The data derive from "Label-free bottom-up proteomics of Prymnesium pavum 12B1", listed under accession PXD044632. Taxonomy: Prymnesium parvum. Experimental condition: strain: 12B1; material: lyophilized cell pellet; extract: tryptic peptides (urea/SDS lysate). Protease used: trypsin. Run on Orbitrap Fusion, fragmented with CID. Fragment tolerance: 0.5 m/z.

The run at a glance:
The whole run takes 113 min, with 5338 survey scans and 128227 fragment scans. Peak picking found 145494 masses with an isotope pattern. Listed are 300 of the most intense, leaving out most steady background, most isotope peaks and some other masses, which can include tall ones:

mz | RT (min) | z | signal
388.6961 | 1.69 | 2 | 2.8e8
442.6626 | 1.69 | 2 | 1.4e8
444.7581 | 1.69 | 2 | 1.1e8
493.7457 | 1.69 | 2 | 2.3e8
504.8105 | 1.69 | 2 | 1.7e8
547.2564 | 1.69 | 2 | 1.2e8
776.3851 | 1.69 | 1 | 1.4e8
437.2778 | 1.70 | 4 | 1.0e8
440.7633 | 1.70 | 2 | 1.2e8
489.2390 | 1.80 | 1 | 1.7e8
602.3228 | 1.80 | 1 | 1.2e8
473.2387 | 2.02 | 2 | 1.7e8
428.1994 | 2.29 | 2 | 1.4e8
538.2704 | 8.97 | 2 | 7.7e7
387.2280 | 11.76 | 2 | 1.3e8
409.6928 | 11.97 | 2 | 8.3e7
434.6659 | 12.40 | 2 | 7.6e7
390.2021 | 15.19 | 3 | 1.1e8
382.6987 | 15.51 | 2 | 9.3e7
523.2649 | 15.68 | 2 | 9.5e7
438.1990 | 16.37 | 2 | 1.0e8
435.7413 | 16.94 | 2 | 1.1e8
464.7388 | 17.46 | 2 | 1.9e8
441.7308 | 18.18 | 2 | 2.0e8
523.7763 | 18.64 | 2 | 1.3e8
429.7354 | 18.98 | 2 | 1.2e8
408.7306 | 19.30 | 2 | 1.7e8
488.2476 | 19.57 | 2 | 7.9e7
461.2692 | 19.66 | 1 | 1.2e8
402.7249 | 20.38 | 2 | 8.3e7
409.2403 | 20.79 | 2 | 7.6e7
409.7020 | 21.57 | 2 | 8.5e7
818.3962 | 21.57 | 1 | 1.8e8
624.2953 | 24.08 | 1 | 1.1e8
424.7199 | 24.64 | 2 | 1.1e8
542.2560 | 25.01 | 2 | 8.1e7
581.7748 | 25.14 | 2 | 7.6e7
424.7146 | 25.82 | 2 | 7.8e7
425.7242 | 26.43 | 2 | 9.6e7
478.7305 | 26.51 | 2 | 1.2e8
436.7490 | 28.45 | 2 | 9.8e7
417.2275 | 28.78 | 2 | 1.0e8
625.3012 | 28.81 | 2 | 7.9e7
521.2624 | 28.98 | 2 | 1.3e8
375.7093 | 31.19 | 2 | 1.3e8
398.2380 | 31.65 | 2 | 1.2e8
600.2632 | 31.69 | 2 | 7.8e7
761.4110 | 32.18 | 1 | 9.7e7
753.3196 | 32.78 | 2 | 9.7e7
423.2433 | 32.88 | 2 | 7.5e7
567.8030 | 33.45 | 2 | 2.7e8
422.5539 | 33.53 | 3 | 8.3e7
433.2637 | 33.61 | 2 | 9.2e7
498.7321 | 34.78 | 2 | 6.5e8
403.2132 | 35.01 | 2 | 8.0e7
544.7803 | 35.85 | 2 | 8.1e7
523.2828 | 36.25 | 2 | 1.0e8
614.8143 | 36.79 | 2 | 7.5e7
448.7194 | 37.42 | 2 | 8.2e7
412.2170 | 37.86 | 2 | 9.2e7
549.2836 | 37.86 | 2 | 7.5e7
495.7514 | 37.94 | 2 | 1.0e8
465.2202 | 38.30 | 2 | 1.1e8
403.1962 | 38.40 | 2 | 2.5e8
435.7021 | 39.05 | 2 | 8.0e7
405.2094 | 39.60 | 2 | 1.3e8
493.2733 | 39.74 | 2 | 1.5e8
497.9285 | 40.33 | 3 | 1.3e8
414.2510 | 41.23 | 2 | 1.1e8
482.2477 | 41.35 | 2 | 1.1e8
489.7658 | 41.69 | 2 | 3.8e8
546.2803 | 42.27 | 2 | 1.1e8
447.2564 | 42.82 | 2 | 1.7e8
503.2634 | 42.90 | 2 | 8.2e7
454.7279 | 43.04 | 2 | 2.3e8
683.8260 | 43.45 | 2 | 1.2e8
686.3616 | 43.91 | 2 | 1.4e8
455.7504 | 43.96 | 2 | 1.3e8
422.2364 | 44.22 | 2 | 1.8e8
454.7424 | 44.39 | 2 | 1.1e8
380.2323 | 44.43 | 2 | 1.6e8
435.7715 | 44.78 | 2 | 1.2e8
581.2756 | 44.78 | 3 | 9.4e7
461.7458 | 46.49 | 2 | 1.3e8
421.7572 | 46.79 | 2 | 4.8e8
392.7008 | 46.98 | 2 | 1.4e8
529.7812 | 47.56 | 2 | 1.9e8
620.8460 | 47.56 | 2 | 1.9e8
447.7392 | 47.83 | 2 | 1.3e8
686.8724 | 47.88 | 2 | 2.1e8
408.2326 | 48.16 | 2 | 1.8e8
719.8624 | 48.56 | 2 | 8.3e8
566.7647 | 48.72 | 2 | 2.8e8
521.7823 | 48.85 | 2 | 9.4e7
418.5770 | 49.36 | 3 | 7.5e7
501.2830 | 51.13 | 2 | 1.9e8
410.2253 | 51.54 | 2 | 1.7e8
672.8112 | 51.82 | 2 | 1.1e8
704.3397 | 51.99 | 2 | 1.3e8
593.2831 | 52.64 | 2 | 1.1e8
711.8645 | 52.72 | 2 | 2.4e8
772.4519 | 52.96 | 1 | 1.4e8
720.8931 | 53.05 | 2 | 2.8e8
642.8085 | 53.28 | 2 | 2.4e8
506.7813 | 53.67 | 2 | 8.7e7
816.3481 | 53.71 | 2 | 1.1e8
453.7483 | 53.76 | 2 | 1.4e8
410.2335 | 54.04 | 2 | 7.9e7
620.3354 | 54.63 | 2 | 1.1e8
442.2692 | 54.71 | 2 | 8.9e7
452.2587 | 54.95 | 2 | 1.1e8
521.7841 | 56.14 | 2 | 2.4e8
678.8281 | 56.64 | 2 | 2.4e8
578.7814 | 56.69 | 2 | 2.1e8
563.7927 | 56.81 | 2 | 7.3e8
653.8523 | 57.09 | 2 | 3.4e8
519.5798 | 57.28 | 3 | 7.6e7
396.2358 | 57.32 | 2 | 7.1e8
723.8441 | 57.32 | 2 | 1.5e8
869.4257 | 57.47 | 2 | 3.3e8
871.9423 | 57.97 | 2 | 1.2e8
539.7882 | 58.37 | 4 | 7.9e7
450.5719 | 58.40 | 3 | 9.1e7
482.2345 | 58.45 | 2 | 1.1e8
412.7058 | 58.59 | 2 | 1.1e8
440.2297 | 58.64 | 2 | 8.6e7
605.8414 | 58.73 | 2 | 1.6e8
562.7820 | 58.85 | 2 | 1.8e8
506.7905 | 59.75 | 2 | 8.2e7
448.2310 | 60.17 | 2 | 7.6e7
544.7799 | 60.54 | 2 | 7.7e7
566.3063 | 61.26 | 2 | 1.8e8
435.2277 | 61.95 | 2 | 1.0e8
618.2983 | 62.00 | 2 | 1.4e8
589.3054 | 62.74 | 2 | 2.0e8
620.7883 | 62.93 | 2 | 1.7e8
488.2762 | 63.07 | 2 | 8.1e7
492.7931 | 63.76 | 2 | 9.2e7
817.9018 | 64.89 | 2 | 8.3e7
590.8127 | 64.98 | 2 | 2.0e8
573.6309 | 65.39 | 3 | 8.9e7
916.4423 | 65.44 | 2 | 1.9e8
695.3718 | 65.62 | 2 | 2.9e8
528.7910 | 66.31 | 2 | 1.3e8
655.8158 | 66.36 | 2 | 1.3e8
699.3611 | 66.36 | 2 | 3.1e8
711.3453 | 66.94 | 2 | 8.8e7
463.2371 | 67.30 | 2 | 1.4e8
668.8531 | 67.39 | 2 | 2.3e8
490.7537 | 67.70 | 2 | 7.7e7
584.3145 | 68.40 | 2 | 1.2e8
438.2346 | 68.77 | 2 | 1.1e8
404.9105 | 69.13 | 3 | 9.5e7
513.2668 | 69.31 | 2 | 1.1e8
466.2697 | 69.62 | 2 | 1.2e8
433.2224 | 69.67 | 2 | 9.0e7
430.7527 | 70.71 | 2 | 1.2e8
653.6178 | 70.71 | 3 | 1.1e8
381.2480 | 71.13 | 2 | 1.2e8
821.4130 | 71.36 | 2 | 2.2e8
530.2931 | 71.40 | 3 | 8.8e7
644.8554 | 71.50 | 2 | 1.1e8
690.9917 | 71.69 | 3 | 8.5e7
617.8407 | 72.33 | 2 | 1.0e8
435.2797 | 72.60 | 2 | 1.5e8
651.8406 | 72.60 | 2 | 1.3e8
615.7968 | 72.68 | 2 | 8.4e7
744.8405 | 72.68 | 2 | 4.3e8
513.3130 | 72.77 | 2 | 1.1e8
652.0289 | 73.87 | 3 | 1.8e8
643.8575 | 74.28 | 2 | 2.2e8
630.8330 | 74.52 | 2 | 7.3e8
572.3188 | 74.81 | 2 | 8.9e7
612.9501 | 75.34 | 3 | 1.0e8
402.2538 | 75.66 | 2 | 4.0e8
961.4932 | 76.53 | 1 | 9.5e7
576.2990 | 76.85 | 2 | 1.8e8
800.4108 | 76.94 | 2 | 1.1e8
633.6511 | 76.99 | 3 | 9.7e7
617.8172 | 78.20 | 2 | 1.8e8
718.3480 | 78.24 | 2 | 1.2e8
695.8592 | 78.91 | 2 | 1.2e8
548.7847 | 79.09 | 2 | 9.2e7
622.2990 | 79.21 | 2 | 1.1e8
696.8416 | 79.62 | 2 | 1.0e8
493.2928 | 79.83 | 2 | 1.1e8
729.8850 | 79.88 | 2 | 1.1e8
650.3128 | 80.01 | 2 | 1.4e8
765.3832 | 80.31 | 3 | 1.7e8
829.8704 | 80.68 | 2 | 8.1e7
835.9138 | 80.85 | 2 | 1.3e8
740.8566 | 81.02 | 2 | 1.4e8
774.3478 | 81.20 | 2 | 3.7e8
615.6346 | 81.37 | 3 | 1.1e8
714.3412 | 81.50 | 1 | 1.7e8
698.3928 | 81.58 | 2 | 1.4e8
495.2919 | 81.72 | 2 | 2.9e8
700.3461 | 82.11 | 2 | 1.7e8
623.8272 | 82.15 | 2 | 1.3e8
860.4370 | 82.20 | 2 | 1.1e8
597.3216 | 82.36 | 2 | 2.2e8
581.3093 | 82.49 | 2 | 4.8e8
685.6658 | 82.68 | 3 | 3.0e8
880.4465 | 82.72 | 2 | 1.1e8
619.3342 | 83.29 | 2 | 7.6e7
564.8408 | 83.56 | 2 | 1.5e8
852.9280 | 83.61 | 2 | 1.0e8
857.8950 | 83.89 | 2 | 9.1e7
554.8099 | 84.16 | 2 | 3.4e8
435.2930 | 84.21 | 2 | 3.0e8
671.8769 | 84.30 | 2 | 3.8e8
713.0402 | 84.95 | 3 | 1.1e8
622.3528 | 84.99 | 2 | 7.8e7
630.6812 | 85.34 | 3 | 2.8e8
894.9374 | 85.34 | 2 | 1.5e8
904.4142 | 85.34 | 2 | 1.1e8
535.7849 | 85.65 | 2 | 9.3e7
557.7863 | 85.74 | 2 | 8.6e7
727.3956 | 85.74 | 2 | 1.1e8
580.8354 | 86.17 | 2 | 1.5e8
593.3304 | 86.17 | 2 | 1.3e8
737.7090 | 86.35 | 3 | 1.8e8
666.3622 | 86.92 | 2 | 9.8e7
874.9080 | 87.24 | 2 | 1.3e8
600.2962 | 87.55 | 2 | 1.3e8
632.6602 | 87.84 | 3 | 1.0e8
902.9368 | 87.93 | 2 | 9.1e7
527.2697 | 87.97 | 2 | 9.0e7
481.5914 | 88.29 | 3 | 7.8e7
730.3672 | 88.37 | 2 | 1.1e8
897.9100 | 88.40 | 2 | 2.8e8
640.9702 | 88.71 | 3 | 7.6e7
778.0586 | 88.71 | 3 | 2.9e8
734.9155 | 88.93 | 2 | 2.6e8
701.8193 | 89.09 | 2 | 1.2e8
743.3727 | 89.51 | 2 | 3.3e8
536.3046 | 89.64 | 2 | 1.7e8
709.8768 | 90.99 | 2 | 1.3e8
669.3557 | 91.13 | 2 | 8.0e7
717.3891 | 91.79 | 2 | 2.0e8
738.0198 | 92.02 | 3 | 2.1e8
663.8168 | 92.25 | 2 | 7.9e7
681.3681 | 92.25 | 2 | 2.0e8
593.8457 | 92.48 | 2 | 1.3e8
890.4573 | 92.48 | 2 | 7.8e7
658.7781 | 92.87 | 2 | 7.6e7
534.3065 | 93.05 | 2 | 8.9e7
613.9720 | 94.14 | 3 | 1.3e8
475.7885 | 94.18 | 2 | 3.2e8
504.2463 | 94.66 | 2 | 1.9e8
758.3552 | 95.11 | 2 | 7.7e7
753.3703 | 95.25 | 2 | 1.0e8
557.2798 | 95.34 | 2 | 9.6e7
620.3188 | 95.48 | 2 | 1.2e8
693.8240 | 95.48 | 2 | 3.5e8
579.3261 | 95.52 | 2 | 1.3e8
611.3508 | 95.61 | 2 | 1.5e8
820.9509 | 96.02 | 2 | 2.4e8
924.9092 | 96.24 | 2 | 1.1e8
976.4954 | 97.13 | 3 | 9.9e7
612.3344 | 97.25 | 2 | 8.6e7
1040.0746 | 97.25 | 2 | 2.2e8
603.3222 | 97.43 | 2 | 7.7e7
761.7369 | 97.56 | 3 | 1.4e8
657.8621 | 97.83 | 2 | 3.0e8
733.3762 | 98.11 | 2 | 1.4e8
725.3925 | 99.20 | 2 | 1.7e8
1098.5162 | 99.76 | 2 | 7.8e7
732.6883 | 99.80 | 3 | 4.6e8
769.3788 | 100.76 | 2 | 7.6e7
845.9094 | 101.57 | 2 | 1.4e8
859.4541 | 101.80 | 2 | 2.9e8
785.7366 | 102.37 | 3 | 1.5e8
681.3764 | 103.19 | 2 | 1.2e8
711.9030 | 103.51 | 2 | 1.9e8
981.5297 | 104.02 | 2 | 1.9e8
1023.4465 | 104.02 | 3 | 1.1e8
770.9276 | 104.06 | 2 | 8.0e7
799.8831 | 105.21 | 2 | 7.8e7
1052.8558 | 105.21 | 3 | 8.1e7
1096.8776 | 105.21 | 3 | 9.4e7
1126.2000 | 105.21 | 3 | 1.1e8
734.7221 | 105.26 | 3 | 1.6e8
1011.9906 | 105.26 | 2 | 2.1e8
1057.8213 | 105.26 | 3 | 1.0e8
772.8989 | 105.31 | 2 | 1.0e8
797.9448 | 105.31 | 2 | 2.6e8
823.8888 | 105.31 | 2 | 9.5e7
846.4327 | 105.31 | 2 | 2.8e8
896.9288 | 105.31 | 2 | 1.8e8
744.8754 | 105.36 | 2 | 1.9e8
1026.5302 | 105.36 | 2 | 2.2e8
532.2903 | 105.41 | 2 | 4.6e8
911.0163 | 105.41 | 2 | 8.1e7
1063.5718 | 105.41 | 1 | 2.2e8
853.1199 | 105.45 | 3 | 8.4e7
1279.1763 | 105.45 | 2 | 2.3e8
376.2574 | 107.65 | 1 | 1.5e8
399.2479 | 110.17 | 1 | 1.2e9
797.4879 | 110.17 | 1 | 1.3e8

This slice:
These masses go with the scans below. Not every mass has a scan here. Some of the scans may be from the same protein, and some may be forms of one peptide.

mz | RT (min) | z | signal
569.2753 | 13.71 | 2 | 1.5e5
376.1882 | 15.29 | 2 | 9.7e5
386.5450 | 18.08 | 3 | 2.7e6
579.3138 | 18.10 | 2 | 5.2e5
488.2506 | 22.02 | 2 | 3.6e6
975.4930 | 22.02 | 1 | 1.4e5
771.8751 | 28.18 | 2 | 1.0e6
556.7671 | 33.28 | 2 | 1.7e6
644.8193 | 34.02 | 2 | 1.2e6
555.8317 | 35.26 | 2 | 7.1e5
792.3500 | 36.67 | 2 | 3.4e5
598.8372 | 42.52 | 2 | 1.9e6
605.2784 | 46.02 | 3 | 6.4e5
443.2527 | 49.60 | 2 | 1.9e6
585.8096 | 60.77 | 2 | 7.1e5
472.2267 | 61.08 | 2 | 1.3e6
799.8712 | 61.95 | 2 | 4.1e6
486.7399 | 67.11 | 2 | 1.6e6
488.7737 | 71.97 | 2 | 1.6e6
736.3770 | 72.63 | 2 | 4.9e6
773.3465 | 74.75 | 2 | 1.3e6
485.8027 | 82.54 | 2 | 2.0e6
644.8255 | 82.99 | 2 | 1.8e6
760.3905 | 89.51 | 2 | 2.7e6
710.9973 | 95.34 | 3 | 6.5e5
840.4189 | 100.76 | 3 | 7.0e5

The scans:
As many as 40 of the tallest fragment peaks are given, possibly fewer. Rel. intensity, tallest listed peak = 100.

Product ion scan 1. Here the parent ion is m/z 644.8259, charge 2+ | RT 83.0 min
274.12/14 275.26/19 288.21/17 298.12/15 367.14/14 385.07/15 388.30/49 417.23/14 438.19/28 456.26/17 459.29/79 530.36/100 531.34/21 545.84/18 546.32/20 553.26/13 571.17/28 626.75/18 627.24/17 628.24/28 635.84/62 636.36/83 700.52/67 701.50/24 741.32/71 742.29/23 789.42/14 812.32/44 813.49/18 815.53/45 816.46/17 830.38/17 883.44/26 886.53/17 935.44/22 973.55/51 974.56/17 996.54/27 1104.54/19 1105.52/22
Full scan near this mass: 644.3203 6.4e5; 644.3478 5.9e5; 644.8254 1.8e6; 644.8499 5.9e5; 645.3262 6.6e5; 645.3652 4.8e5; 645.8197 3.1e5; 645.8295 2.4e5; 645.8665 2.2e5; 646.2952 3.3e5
Matches:
1. EWSADGLAALQK, 99%
Ion assignments: 275.26 -> y2; 288.21 -> a2; 298.12 -> b2-H2O; 388.30 -> y3; 456.26 -> b4-H2O; 459.29 -> y4; 530.36 -> y5; 531.34 -> y5+i; 571.17 -> b5-H2O; 628.24 -> b6-H2O; 635.84 -> p-H2O^2; 700.52 -> y7; 701.50 -> y7+i; 741.32 -> b7-H2O; 742.29 -> b7-H2O+i; 812.32 -> b8-H2O; 813.49 -> b8-H2O+i; 815.53 -> y8; 816.46 -> y8+i; 830.38 -> b8; 883.44 -> b9-H2O; 886.53 -> y9; 973.55 -> y10; 974.56 -> y10+i; 996.54 -> b10-H2O

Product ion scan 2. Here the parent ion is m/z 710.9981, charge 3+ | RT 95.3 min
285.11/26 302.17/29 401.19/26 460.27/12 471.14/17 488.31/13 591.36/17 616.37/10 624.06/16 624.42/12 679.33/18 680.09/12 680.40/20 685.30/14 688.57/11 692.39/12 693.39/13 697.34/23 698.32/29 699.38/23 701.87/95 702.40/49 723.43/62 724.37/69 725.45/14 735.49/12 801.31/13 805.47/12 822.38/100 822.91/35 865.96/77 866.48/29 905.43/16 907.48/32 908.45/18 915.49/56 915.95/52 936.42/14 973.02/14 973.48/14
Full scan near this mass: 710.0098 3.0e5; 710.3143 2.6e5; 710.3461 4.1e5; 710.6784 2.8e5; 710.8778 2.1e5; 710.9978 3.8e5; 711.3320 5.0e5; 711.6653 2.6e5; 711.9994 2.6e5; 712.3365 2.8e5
Matches:
1. WDVSPDAIGEGGFGSVHLC(+57.02)K, 90%
Ion assignments: 302.17 -> b2; 401.19 -> b3; 488.31 -> b4; 624.42 -> y12^2; 822.38 -> y16^2; 865.96 -> y17^2; 915.49 -> y18^2; 973.02 -> y19^2

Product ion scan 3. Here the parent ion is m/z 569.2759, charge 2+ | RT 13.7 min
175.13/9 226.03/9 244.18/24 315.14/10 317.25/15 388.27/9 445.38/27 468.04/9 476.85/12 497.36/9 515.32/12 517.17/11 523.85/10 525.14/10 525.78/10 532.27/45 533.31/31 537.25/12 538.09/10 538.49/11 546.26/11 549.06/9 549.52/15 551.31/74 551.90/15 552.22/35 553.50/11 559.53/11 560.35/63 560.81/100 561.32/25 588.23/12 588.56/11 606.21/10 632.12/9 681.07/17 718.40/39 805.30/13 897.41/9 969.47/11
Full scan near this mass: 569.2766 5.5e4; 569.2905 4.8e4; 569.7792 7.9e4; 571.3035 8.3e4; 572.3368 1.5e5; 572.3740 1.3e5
Matches:
1. SSSASSVSGAAAR, 99%
Ion assignments: 175.13 -> b2 or y1; 244.18 -> b3-H2O; 315.14 -> b4-H2O; 317.25 -> y3; 388.27 -> y4; 445.38 -> y5; 515.32 -> y6-NH3; 525.78 -> y12^2; 532.27 -> y6; 560.35 -> p-H2O^2; 588.23 -> b7-H2O; 606.21 -> b7; 718.40 -> y8; 805.30 -> y9

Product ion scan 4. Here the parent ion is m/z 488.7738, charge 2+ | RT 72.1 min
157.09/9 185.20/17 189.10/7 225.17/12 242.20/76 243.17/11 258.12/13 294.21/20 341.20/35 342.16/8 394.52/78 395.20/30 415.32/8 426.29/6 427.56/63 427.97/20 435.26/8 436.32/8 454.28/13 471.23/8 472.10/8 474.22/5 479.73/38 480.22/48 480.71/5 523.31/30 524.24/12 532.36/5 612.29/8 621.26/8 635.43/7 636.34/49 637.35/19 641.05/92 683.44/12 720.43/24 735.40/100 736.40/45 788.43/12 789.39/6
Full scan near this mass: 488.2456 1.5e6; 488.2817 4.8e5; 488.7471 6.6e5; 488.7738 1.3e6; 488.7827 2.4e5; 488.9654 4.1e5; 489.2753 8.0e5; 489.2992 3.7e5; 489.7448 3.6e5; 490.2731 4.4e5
Matches:
1. LQVLGGDFK, 98%
Ion assignments: 225.17 -> b2-NH3; 242.20 -> b2; 294.21 -> y2; 341.20 -> b3; 426.29 -> a4; 454.28 -> b4; 480.22 -> p-H2O^2; 523.31 -> y5; 524.24 -> y5+i; 636.34 -> y6; 637.35 -> y6+i; 683.44 -> b7; 735.40 -> y7; 736.40 -> y7+i

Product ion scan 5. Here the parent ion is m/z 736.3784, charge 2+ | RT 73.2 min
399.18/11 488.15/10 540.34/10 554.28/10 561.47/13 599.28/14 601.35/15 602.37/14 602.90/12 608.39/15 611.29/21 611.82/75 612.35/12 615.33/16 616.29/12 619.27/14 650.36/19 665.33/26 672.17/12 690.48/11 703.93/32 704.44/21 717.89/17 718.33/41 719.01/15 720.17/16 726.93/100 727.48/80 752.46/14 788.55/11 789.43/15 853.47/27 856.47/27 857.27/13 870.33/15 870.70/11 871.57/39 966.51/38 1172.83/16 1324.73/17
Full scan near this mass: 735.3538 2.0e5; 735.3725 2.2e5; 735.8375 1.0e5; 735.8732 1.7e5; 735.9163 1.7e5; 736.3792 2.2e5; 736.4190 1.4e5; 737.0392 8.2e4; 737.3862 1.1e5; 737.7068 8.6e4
Matches:
1. TAFSVLTSGSTSVSK, 90%
Ion assignments: 601.35 -> b6-H2O; 608.39 -> y6; 619.27 -> b6; 650.36 -> y13^2; 665.33 -> y7; 726.93 -> p-H2O^2; 752.46 -> y8; 789.43 -> b8-H2O; 853.47 -> y9; 966.51 -> y10

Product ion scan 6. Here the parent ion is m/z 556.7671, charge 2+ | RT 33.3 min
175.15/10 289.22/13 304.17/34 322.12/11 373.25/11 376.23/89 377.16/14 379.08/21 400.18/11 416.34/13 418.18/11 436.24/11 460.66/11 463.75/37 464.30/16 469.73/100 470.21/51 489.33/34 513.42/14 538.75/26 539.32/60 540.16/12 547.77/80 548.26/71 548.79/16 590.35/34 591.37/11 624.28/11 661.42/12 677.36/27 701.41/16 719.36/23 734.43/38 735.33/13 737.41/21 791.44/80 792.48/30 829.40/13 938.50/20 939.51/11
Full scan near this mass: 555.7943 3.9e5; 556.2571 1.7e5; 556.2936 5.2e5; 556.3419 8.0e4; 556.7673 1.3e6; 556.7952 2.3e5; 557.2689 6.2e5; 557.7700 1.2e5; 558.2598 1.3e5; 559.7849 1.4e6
Matches:
1. SSFGGSTISNR, 99%
Ion assignments: 175.15 -> b2 or y1; 289.22 -> y2; 304.17 -> b3-H2O; 322.12 -> b3; 376.23 -> y3; 377.16 -> y3+i; 379.08 -> b4; 418.18 -> b5-H2O; 436.24 -> b5; 469.73 -> y9^2; 489.33 -> y4; 513.42 -> y10^2; 547.77 -> p-H2O^2; 590.35 -> y5; 591.37 -> y5+i; 624.28 -> b7; 677.36 -> y6; 719.36 -> b8-H2O; 734.43 -> y7; 735.33 -> y7+i; 737.41 -> b8; 791.44 -> y8; 792.48 -> y8+i; 938.50 -> y9 or b10

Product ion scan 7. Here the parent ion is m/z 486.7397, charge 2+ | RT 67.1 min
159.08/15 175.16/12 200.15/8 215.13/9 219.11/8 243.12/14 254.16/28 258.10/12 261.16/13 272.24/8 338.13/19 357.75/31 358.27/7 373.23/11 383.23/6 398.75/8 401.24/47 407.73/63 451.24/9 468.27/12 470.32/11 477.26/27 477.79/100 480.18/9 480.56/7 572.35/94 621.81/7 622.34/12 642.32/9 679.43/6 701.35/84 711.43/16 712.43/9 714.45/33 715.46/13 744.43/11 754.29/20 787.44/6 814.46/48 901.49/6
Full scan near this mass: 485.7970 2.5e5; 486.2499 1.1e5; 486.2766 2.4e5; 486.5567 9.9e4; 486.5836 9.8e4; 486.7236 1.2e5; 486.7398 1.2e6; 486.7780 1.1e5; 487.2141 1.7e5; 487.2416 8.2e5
Matches:
1. ASLESFYR, 99%
Ion assignments: 159.08 -> b2; 175.16 -> y1; 254.16 -> b3-H2O; 272.24 -> b3; 338.13 -> y2; 373.23 -> a4; 383.23 -> b4-H2O; 398.75 -> y6-H2O^2; 401.24 -> b4; 407.73 -> y6^2; 451.24 -> y7^2; 468.27 -> y3-NH3; 470.32 -> b5-H2O; 477.79 -> p-H2O^2; 572.35 -> y4; 701.35 -> y5; 814.46 -> y6; 901.49 -> y7

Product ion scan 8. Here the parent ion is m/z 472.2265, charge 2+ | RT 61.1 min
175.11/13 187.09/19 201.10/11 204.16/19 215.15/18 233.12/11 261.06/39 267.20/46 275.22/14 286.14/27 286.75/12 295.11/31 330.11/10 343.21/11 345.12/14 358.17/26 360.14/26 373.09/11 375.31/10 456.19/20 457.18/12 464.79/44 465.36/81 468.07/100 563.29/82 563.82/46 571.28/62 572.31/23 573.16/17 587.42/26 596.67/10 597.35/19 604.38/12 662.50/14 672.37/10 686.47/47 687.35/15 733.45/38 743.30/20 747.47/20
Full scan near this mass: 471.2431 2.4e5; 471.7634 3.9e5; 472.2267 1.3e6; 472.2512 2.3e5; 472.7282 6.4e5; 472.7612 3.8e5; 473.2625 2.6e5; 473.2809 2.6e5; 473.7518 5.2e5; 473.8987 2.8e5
Matches: none found

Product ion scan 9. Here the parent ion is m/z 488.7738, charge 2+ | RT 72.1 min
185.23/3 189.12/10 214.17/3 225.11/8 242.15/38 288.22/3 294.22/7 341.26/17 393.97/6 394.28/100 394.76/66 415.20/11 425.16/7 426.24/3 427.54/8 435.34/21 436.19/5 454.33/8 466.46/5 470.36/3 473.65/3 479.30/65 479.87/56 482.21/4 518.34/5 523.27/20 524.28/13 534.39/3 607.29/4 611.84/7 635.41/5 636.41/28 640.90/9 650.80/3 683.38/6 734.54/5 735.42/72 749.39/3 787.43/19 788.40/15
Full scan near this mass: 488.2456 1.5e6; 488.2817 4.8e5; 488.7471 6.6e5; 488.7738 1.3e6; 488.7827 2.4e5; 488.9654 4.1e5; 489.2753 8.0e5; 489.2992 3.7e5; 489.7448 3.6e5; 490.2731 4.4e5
Same precursor as scan 4 and at about the same time. Recurring here: scan 4's b2, b3, b4, b7, y2, y5, y6 and y7.
Matches:
1. LQVLGGDFK, 99%
Ion assignments: 214.17 -> a2; 225.11 -> b2-NH3; 242.15 -> b2; 294.22 -> y2; 341.26 -> b3; 454.33 -> b4; 479.30 -> p-H2O^2; 523.27 -> y5; 636.41 -> y6; 683.38 -> b7; 735.42 -> y7

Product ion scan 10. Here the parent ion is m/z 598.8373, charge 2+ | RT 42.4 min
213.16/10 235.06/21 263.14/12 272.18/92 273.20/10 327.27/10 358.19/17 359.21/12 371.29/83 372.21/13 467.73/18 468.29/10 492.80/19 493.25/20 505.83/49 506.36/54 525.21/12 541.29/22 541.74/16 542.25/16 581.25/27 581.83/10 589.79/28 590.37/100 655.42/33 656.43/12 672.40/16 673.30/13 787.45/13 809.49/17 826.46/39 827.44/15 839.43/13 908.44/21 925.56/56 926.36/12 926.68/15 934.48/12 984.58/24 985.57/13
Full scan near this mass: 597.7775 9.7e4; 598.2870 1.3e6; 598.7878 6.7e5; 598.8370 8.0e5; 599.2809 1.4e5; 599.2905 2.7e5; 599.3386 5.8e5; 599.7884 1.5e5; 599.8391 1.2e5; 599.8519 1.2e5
Matches:
1. VINSQGNIVPR, 99%
Ion assignments: 213.16 -> b2; 272.18 -> y2; 327.27 -> b3; 371.29 -> y3; 372.21 -> y3+i; 492.80 -> y9^2; 525.21 -> b5-NH3; 589.79 -> p-H2O^2; 655.42 -> y6; 656.43 -> y6+i; 809.49 -> b8-NH3; 826.46 -> b8; 827.44 -> b8+i; 908.44 -> b9-NH3; 925.56 -> b9; 984.58 -> y9; 985.57 -> y9+i

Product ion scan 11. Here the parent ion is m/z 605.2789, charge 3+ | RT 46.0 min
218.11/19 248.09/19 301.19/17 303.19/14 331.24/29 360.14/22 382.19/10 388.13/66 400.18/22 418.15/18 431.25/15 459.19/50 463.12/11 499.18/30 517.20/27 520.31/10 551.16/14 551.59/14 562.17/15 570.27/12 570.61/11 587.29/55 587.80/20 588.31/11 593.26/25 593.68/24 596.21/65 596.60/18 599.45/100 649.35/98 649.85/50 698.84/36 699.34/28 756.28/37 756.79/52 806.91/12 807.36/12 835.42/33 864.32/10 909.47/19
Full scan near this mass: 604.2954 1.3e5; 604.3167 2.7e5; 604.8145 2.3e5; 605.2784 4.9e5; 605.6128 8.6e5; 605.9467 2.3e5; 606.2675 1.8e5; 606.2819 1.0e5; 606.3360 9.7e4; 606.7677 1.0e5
Matches:
1. SGGTDVSSGVSAADEYRR, 99%
Ion assignments: 303.19 -> b4; 331.24 -> y2; 400.18 -> b5-H2O; 418.15 -> b5; 499.18 -> b6-H2O; 517.20 -> b6; 562.17 -> y10^2; 587.29 -> b14-H2O^2; 596.21 -> b14^2; 599.45 -> p-H2O^3; 649.35 -> y12^2; 698.84 -> y13^2; 756.79 -> y14^2; 807.36 -> y15^2; 835.42 -> y16^2; 864.32 -> y17^2

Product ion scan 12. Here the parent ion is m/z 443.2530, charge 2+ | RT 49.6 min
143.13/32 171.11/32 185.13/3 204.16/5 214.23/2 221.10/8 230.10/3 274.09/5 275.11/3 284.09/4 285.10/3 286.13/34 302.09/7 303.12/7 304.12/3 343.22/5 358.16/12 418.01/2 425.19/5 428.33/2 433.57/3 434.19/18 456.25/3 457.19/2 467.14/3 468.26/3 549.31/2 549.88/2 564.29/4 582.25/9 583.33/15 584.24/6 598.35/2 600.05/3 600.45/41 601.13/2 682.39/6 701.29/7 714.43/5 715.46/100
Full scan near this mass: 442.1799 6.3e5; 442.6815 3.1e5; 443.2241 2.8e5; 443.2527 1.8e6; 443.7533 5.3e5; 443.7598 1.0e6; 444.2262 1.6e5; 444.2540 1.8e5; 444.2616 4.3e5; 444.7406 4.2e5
Matches:
1. GIDPSLVGK, 95%
Ion assignments: 143.13 -> a2; 171.11 -> b2; 204.16 -> y2; 286.13 -> b3; 303.12 -> y3; 358.16 -> y7^2; 434.19 -> p-H2O^2; 582.25 -> y6-H2O; 583.33 -> b6; 584.24 -> b6+i; 600.45 -> y6; 682.39 -> b7; 715.46 -> y7

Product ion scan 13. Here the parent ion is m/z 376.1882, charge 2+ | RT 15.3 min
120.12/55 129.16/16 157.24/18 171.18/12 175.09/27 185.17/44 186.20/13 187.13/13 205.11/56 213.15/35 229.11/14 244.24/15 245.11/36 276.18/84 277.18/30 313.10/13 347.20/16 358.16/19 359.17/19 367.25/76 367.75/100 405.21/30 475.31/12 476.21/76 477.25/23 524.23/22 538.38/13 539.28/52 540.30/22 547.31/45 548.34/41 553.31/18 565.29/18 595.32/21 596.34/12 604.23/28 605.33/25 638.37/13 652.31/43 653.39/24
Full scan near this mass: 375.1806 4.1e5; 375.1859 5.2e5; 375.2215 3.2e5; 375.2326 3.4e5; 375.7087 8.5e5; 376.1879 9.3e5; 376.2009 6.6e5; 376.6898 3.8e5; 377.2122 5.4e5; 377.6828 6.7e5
Matches:
1. FGAAETR, 99%
Ion assignments: 175.09 -> y1; 205.11 -> b2; 276.18 -> y2 or b3; 347.20 -> b4; 367.25 -> p-H2O^2; 405.21 -> y3; 476.21 -> y4; 477.25 -> y4+i; 547.31 -> y5; 604.23 -> y6

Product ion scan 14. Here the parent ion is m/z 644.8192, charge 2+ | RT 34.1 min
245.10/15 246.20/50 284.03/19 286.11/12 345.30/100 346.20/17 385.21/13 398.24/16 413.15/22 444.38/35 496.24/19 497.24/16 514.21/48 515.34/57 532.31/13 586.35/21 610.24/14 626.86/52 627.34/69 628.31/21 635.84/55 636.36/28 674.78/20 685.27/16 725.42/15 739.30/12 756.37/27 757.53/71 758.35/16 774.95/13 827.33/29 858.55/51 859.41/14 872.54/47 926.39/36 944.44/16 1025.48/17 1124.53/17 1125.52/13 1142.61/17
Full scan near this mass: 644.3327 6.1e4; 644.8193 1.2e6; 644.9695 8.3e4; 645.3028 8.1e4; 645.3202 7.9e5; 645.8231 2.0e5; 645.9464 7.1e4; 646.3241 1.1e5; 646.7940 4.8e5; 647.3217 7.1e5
Matches:
1. EGDETNGAAVVVK, 99%
Ion assignments: 246.20 -> y2; 284.03 -> b3-H2O; 345.30 -> y3; 413.15 -> b4-H2O; 444.38 -> y4; 514.21 -> b5-H2O; 515.34 -> y5; 532.31 -> b5; 586.35 -> y6; 635.84 -> p-H2O^2; 685.27 -> b7-H2O; 756.37 -> b8-H2O; 757.53 -> y8; 758.35 -> y8+i; 827.33 -> b9-H2O; 858.55 -> y9; 859.41 -> y9+i; 926.39 -> b10-H2O; 944.44 -> b10; 1025.48 -> b11-H2O; 1124.53 -> b12-H2O; 1142.61 -> b12

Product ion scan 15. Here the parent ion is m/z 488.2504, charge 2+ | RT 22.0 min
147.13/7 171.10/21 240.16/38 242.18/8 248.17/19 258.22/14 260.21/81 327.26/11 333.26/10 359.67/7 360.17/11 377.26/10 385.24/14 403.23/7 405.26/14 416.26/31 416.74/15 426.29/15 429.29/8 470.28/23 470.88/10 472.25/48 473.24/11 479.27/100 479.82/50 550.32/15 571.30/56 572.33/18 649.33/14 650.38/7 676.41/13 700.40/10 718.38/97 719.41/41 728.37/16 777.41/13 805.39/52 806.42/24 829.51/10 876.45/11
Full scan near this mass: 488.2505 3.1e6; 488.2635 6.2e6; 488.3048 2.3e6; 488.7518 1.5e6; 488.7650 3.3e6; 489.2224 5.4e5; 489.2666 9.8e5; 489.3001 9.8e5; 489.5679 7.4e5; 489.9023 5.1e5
Matches:
1. VAEETIGEK, 99%
Ion assignments: 147.13 -> y1; 171.10 -> b2; 258.22 -> y2-H2O; 333.26 -> y3; 403.23 -> y7^2; 479.27 -> p-H2O^2; 676.41 -> y6; 700.40 -> b7; 805.39 -> y7; 806.42 -> y7+i; 829.51 -> b8; 876.45 -> y8

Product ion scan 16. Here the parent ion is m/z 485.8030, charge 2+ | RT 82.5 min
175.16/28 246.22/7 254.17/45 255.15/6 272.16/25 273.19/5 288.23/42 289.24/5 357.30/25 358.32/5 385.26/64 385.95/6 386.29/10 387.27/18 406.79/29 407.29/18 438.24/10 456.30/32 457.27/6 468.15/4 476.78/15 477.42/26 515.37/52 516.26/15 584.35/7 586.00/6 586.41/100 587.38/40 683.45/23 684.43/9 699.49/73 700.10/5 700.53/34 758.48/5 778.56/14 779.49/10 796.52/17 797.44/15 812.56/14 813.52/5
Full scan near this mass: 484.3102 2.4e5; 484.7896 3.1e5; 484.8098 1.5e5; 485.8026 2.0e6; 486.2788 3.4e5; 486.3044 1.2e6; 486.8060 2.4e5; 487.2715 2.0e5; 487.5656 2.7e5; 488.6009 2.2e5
Matches:
1. ASIIAQVLR, 99%
Ion assignments: 175.16 -> y1; 254.17 -> b3-H2O; 272.16 -> b3; 288.23 -> y2; 357.30 -> a4; 385.26 -> b4; 387.27 -> y3; 406.79 -> y7^2; 438.24 -> b5-H2O; 456.30 -> b5; 457.27 -> b5+i; 476.78 -> p-H2O^2; 515.37 -> y4; 516.26 -> y4+i; 584.35 -> b6; 586.41 -> y5; 587.38 -> y5+i; 683.45 -> b7; 684.43 -> b7+i; 699.49 -> y6; 778.56 -> b8-H2O; 796.52 -> b8; 812.56 -> y7; 813.52 -> y7+i

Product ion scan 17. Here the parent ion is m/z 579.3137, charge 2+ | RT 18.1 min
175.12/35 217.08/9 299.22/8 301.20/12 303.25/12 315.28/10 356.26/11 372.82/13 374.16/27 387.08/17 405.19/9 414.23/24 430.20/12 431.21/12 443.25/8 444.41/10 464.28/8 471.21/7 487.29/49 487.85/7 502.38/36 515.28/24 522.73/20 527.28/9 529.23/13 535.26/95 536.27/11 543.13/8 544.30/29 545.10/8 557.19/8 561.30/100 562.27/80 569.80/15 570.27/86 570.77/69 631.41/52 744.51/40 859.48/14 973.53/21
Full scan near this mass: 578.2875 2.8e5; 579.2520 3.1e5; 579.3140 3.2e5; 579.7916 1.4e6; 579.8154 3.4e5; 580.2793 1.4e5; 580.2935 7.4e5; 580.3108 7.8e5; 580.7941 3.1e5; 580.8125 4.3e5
Matches:
1. IANDIEAQKR, 99%
Ion assignments: 175.12 -> y1; 299.22 -> b3; 303.25 -> y2; 372.82 -> y6^2; 414.23 -> b4; 430.20 -> y7^2; 487.29 -> y8^2; 502.38 -> y4; 522.73 -> y9^2; 527.28 -> b5; 570.27 -> p-H2O^2; 631.41 -> y5; 744.51 -> y6; 859.48 -> y7; 973.53 -> y8

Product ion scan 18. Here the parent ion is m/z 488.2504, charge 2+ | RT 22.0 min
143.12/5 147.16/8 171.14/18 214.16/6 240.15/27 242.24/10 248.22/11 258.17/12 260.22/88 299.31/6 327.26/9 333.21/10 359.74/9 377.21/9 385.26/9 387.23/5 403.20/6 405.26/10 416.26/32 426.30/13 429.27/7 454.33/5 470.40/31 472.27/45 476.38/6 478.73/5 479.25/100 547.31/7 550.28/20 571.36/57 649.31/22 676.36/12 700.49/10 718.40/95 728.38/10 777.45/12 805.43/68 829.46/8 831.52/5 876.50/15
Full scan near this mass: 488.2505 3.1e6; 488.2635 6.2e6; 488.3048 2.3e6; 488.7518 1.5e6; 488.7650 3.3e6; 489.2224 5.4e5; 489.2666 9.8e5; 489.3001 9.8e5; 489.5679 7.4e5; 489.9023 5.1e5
Same precursor as scan 15 and at about the same time. The peaks in common include that scan's b7, b8, y1, y3, y6, y7, y7^2 and y8.
Matches:
1. VAEETIGEK, 99%
Ion assignments: 143.12 -> a2; 147.16 -> y1; 171.14 -> b2; 258.17 -> y2-H2O; 333.21 -> y3; 403.20 -> y7^2; 479.25 -> p-H2O^2; 547.31 -> y5; 676.36 -> y6; 700.49 -> b7; 805.43 -> y7; 829.46 -> b8; 876.50 -> y8

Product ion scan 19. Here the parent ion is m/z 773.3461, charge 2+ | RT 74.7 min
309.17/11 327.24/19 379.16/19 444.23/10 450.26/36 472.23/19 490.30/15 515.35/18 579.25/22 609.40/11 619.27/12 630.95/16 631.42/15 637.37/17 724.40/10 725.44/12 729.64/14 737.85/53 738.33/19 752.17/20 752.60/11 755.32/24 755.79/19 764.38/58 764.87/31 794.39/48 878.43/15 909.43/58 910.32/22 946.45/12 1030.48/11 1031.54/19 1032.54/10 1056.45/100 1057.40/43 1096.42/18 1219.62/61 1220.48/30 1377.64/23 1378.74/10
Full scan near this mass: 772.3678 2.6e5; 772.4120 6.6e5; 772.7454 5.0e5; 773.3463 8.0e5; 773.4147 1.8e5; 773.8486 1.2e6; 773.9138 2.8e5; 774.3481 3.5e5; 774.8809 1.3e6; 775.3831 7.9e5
Matches:
1. APGTYFDSQEAGFR, 99%
Ion assignments: 309.17 -> b4-H2O; 327.24 -> b4; 379.16 -> y3; 450.26 -> y4; 472.23 -> b5-H2O; 490.30 -> b5; 579.25 -> y5; 609.40 -> a6; 619.27 -> b6-H2O; 637.37 -> b6; 737.85 -> y13^2; 764.38 -> p-H2O^2; 794.39 -> y7; 909.43 -> y8; 910.32 -> y8+i; 1056.45 -> y9; 1057.40 -> y9+i; 1096.42 -> b10; 1219.62 -> y10; 1220.48 -> y10+i; 1377.64 -> y12; 1378.74 -> y12+i

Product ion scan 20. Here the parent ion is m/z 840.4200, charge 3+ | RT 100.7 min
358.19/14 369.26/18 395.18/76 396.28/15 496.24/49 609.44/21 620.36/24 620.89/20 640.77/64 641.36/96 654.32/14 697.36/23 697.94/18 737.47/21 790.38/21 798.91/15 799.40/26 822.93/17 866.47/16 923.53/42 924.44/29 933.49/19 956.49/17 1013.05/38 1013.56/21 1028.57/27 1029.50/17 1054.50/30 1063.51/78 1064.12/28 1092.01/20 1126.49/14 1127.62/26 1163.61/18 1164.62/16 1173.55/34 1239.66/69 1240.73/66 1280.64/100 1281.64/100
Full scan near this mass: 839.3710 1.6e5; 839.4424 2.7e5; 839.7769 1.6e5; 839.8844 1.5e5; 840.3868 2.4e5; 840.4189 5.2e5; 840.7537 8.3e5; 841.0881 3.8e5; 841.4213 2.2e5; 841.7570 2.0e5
Matches:
1. ASAPHIFTSTILPMEGEQITGYR, 99%
Ion assignments: 369.26 -> y6^2; 395.18 -> y3; 396.28 -> y3+i; 496.24 -> y4; 609.44 -> y5; 620.36 -> b12^2; 640.77 -> y11^2; 697.36 -> y12^2; 737.47 -> y6; 799.40 -> b15^2; 866.47 -> y7; 923.53 -> y8; 924.44 -> y8+i; 1013.56 -> b10; 1028.57 -> y18^2; 1063.51 -> b20^2; 1092.01 -> b21^2; 1126.49 -> b11; 1173.55 -> b22^2; 1239.66 -> b12; 1240.73 -> b12+i; 1280.64 -> y11; 1281.64 -> y11+i

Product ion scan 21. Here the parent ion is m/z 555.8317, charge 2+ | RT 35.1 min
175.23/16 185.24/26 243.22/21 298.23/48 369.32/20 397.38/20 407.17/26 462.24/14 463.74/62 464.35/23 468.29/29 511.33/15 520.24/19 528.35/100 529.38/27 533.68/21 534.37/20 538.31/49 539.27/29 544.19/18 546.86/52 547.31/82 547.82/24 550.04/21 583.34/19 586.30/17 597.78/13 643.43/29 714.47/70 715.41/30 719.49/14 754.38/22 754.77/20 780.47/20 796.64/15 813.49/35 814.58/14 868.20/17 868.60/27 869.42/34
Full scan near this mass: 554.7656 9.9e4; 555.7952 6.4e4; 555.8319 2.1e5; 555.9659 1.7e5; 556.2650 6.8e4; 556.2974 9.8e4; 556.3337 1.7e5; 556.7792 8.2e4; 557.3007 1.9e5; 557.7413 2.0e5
Matches:
1. ALLVADPQKR, 99%
Ion assignments: 175.23 -> y1; 185.24 -> b2; 298.23 -> b3; 369.32 -> a4; 397.38 -> b4; 463.74 -> y8^2; 468.29 -> b5; 511.33 -> y4-NH3 or y9-H2O^2; 528.35 -> y4; 529.38 -> y4+i; 547.31 -> p-H2O^2; 583.34 -> b6; 643.43 -> y5; 714.47 -> y6; 715.41 -> y6+i; 780.47 -> a8; 813.49 -> y7; 814.58 -> y7+i

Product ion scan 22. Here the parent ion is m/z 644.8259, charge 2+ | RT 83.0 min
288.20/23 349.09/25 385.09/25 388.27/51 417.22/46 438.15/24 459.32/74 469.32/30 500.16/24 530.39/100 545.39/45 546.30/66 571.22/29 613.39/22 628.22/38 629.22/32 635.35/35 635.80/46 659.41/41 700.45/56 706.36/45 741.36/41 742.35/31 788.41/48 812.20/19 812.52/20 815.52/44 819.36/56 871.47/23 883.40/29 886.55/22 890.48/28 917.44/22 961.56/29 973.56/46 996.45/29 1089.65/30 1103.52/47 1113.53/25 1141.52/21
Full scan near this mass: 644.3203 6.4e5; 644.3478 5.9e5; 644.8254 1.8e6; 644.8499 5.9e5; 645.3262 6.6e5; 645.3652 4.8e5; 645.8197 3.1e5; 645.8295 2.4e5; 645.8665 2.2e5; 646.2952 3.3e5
The same precursor as scan 1 and at about the same time. Recurring here: that scan's y3, y4, y5, y7, y8, y9 and y10.
Matches:
1. EWSADGLAALQK, 99%
Ion assignments: 288.20 -> a2; 385.09 -> b3-H2O; 388.27 -> y3; 459.32 -> y4; 530.39 -> y5; 571.22 -> b5-H2O; 628.22 -> b6-H2O; 635.80 -> p-H2O^2; 700.45 -> y7; 741.36 -> b7-H2O; 812.52 -> b8-H2O; 815.52 -> y8; 883.40 -> b9-H2O; 886.55 -> y9; 973.56 -> y10; 996.45 -> b10-H2O

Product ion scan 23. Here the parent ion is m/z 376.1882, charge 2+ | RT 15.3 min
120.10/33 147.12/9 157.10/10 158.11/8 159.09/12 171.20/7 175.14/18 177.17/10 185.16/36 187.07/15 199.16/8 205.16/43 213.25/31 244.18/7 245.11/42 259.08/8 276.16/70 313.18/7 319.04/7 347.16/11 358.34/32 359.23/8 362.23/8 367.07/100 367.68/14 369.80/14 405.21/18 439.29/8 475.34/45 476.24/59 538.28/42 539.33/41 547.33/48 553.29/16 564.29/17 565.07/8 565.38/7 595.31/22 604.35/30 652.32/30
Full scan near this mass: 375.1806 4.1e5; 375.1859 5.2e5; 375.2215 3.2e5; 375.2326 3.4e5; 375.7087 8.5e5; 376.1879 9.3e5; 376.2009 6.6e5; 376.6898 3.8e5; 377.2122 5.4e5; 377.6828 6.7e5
The same precursor as scan 13 and at about the same time. Shared peaks include that scan's b2, b4, y1, y3, y4, y5 and y6.
Matches:
1. FGAAETR, 99%
Ion assignments: 157.10 -> y1-H2O; 175.14 -> y1; 177.17 -> a2; 187.07 -> b2-H2O; 205.16 -> b2; 276.16 -> y2 or b3; 347.16 -> b4; 367.07 -> p-H2O^2; 405.21 -> y3; 476.24 -> y4; 547.33 -> y5; 604.35 -> y6

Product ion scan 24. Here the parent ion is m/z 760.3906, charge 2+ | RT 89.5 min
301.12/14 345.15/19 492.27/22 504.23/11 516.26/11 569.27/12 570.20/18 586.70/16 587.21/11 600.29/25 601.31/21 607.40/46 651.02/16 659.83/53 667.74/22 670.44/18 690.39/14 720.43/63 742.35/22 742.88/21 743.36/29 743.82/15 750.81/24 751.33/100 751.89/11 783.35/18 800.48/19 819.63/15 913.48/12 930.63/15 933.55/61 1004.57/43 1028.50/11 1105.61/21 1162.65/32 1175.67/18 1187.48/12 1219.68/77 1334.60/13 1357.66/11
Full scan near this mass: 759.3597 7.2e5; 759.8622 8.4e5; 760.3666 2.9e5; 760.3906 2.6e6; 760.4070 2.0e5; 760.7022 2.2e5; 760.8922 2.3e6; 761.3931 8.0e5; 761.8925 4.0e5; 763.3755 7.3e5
Matches:
1. SNVGGTANVLDFAVR, 99%
Ion assignments: 301.12 -> b3; 345.15 -> y3; 492.27 -> y4; 516.26 -> b6; 569.27 -> b7-H2O; 570.20 -> b7-NH3; 587.21 -> b7; 607.40 -> y5; 651.02 -> y13-H2O^2; 659.83 -> y13^2; 720.43 -> y6; 751.33 -> p-H2O^2; 783.35 -> b9-NH3; 800.48 -> b9; 819.63 -> y7; 913.48 -> b10; 933.55 -> y8; 1004.57 -> y9; 1028.50 -> b11; 1105.61 -> y10; 1162.65 -> y11; 1175.67 -> b12; 1219.68 -> y12

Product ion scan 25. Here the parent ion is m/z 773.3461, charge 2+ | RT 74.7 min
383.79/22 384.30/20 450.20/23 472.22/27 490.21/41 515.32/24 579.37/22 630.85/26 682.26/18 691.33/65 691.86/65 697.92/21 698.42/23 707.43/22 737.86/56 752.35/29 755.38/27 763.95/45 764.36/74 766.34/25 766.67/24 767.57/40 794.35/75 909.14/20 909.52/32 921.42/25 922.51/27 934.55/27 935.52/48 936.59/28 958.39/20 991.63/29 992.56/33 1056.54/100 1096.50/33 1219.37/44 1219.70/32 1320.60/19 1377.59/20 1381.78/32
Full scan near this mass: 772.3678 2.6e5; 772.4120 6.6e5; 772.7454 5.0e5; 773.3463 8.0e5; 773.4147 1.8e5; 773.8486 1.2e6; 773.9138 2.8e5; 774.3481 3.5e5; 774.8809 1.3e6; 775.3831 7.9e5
The same precursor as scan 19 and at about the same time. The peaks in common include scan 19's y4, y5, y7, y8, y9, y10, y12 and y13^2.
Matches:
1. APGTYFDSQEAGFR, 99%
Ion assignments: 450.20 -> y4; 472.22 -> b5-H2O; 490.21 -> b5; 579.37 -> y5; 707.43 -> y6; 737.86 -> y13^2; 752.35 -> b7; 764.36 -> p-H2O^2; 794.35 -> y7; 909.52 -> y8; 1056.54 -> y9; 1096.50 -> b10; 1219.37 -> y10; 1320.60 -> y11; 1377.59 -> y12

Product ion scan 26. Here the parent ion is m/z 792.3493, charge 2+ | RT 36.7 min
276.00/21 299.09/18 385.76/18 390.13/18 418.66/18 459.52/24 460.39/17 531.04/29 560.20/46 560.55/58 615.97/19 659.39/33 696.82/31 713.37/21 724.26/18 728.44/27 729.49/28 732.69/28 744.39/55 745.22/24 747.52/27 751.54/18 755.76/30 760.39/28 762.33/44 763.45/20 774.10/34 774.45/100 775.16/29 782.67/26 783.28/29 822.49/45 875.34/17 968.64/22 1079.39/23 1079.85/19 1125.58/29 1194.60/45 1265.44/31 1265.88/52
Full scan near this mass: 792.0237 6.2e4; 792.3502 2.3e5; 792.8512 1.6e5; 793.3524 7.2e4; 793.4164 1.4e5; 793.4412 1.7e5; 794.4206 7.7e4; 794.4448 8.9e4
Matches:
1. TGC(+57.02)ADQEYVTSQPK, 99%
Ion assignments: 390.13 -> b4; 459.52 -> y4; 560.55 -> y5; 659.39 -> y6; 713.37 -> y12^2; 744.39 -> b7-H2O; 745.22 -> b7-H2O+i; 762.33 -> b7; 763.45 -> b7+i; 783.28 -> p-H2O^2; 822.49 -> y7; 1079.39 -> y9; 1125.58 -> b10; 1194.60 -> y10; 1265.88 -> y11

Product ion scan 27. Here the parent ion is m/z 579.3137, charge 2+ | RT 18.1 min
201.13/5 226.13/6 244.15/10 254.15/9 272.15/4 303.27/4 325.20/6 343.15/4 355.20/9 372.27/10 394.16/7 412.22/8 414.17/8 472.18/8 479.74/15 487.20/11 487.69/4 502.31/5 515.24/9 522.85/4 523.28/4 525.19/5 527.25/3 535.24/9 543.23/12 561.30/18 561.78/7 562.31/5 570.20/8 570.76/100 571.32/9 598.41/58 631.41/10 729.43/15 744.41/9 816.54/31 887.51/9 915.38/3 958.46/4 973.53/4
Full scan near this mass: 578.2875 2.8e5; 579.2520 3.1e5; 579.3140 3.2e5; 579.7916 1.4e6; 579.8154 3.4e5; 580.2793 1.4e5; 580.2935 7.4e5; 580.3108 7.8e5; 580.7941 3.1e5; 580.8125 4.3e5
The same precursor as scan 17 and at about the same time. The peaks in common include scan 17's b5, y2, y4, y5, y6, y8, y8^2 and y9^2.
Matches:
1. IANDIEAQKR, 99%
Ion assignments: 303.27 -> y2; 414.17 -> b4; 487.20 -> y8^2; 502.31 -> y4; 522.85 -> y9^2; 527.25 -> b5; 570.76 -> p-H2O^2; 631.41 -> y5; 744.41 -> y6; 973.53 -> y8

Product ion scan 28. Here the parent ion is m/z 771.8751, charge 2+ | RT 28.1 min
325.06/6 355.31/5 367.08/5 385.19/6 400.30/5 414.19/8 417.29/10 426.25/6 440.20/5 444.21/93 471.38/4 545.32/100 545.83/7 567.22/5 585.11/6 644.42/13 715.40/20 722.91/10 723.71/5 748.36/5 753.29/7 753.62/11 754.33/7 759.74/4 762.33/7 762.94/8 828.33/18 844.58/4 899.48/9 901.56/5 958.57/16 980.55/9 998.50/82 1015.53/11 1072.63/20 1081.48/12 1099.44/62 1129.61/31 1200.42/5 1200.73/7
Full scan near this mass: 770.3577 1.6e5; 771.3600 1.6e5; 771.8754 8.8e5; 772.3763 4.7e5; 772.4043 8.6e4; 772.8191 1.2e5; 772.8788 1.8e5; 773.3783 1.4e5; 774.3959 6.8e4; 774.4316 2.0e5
Matches:
1. AAEAAGGGGGEAVTPTAR, 99%
Ion assignments: 325.06 -> b4-H2O; 414.19 -> b5; 426.25 -> y4-H2O; 444.21 -> y4; 545.32 -> y5; 567.22 -> b8-H2O; 644.42 -> y6; 715.40 -> y7; 762.94 -> p-H2O^2; 828.33 -> b11; 844.58 -> y8; 899.48 -> b12; 901.56 -> y9; 958.57 -> y10; 980.55 -> b13-H2O; 998.50 -> b13; 1015.53 -> y11; 1072.63 -> y12; 1081.48 -> b14-H2O; 1099.44 -> b14; 1129.61 -> y13; 1200.73 -> y14

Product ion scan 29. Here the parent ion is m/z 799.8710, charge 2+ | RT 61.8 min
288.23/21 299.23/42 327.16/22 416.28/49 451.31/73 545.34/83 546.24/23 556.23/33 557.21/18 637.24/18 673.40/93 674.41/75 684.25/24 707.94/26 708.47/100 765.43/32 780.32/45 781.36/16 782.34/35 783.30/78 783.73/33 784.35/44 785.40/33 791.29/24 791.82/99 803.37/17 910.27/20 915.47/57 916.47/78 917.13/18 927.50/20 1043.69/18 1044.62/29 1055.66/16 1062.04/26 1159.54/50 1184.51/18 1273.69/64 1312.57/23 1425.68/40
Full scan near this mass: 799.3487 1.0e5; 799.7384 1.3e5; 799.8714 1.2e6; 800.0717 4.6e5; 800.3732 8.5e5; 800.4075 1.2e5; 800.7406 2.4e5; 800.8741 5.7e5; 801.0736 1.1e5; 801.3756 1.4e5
Matches:
1. YYNDQLEQEQLR, 99%
Ion assignments: 288.23 -> y2; 299.23 -> a2; 327.16 -> b2; 416.28 -> y3; 545.34 -> y4; 546.24 -> y4+i; 556.23 -> b4; 637.24 -> y10^2; 673.40 -> y5; 684.25 -> b5; 780.32 -> b6-NH3; 781.36 -> b6-NH3+i; 915.47 -> y7; 1043.69 -> y8

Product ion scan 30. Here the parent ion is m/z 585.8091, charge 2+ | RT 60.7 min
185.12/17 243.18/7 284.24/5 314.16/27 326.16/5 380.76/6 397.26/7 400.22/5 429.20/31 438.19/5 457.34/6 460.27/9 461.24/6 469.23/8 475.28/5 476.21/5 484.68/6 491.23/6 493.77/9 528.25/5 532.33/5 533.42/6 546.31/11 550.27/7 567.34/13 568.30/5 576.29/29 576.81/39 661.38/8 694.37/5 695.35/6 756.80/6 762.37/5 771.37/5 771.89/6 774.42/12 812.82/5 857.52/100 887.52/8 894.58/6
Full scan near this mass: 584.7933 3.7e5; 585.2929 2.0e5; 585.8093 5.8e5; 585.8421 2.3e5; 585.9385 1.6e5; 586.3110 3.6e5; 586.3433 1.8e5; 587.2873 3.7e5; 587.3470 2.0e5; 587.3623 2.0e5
Matches:
1. LAEPPINMTGK, 90%
Ion assignments: 185.12 -> b2; 314.16 -> b3; 380.76 -> y7^2; 429.20 -> y8^2; 493.77 -> y9^2; 532.33 -> y5-H2O; 550.27 -> y5; 576.81 -> p-H2O^2; 857.52 -> y8

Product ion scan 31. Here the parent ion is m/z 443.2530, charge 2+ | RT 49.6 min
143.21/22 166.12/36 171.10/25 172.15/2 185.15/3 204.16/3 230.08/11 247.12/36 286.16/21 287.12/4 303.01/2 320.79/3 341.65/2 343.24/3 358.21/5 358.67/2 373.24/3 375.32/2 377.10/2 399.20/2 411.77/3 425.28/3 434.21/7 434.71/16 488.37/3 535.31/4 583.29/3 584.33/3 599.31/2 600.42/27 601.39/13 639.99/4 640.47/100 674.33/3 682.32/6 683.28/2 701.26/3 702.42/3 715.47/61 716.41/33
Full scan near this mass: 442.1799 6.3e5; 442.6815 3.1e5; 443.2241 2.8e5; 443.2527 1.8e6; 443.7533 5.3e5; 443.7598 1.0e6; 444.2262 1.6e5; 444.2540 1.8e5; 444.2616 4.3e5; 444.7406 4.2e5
Same precursor as scan 12 and at about the same time. Shared peaks include scan 12's b2, b3, b6, b7, y2, y6, y7 and y7^2.
Matches:
1. GIDPSLVGK, 95%
Ion assignments: 143.21 -> a2; 171.10 -> b2; 204.16 -> y2; 286.16 -> b3; 358.21 -> y7^2; 399.20 -> y4-NH3; 583.29 -> b6; 600.42 -> y6; 601.39 -> y6+i; 682.32 -> b7; 683.28 -> b7+i; 715.47 -> y7; 716.41 -> y7+i

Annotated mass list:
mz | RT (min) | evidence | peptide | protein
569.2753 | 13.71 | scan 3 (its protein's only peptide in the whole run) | SSSASSVSGAAAR | Chromo domain-containing protein (A0AB34ILN9) (rests on one peptide)
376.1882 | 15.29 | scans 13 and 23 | FGAAETR | Uncharacterized protein (A0AB34KAA6)
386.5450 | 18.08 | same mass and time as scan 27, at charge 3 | IANDIEAQKR | Uncharacterized protein (A0AB34IIB7)
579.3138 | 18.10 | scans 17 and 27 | IANDIEAQKR | Uncharacterized protein (A0AB34IIB7)
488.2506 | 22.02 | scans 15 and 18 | VAEETIGEK | HAD-like domain-containing protein (A0AB34JVD6)
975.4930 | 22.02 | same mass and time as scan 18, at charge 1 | VAEETIGEK | HAD-like domain-containing protein (A0AB34JVD6)
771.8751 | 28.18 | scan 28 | AAEAAGGGGGEAVTPTAR | Gfo/Idh/MocA-like oxidoreductase N-terminal domain-containing protein (A0AB34J9M0)
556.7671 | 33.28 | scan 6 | SSFGGSTISNR | Uncharacterized protein (A0AB34KAA6)
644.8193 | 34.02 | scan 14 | EGDETNGAAVVVK | HAD-like domain-containing protein (A0AB34JVD6)
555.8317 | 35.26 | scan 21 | ALLVADPQKR | Calmodulin (A0AB34JUG6)
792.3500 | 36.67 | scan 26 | TGC(+57.02)ADQEYVTSQPK | Uncharacterized protein (A0AB34ITG7)
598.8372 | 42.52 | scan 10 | VINSQGNIVPR | Uncharacterized protein (A0AB34KAA6)
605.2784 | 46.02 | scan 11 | SGGTDVSSGVSAADEYRR | Uncharacterized protein (A0AB34ITG7)
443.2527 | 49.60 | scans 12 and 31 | GIDPSLVGK | Uncharacterized protein (A0AB34JYC4)
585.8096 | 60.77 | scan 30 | LAEPPINMTGK | Uncharacterized protein (A0AB34KAA6)
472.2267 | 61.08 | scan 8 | no label | -
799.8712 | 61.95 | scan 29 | YYNDQLEQEQLR | Uncharacterized protein (A0AB34IIB7)
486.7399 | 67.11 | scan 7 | ASLESFYR | Uncharacterized protein (A0AB34KAA6)
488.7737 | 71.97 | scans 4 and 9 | LQVLGGDFK | Plant heme peroxidase family profile domain-containing protein (A0AB34IWK7)
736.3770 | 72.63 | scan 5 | TAFSVLTSGSTSVSK | Uncharacterized protein (A0AB34KAA6)
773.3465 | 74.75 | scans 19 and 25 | APGTYFDSQEAGFR | Uncharacterized protein (A0AB34KAA6)
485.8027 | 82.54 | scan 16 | ASIIAQVLR | Uncharacterized protein (A0AB34KAA6)
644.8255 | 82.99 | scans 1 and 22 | EWSADGLAALQK | HAD-like domain-containing protein (A0AB34JVD6)
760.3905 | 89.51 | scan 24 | SNVGGTANVLDFAVR | Uncharacterized protein (A0AB34KAA6)
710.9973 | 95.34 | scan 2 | WDVSPDAIGEGGFGSVHLC(+57.02)K | Calmodulin (A0AB34JUG6)
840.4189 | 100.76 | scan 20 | ASAPHIFTSTILPMEGEQITGYR | Uncharacterized protein (A0AB34KAA6)

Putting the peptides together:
- Scans 1, 14, 15, 18 and 22: 3 peptides of HAD-like domain-containing protein (AB1Y20_014827, A0AB34JVD6). These scans cover residues 24-35, 270-278 and 357-369 of its 386 residues.
- Scans 2 and 21: 2 peptides of Calmodulin (AB1Y20_019248, A0AB34JUG6). These scans cover residues 27-46 and 261-270 of its 499 residues.
- Scans 5, 6, 7, 10, 13, 16, 19, 20, 23, 24, 25 and 30: 10 peptides of Uncharacterized protein (AB1Y20_001099, A0AB34KAA6). These scans cover residues 263-273, 497-504, 510-523, 848-856, 964-978, 1134-1144, 1279-1289, 1542-1579 and 1838-1844 of its 2120 residues.
- Scans 11 and 26: 2 peptides of Uncharacterized protein (AB1Y20_008040, A0AB34ITG7). These scans cover residues 417-434 and 750-763 of its 935 residues.
- Scans 17, 27 and 29: 2 peptides of Uncharacterized protein (AB1Y20_013463, A0AB34IIB7). These scans cover residues 173-182 and 209-220 of its 305 residues.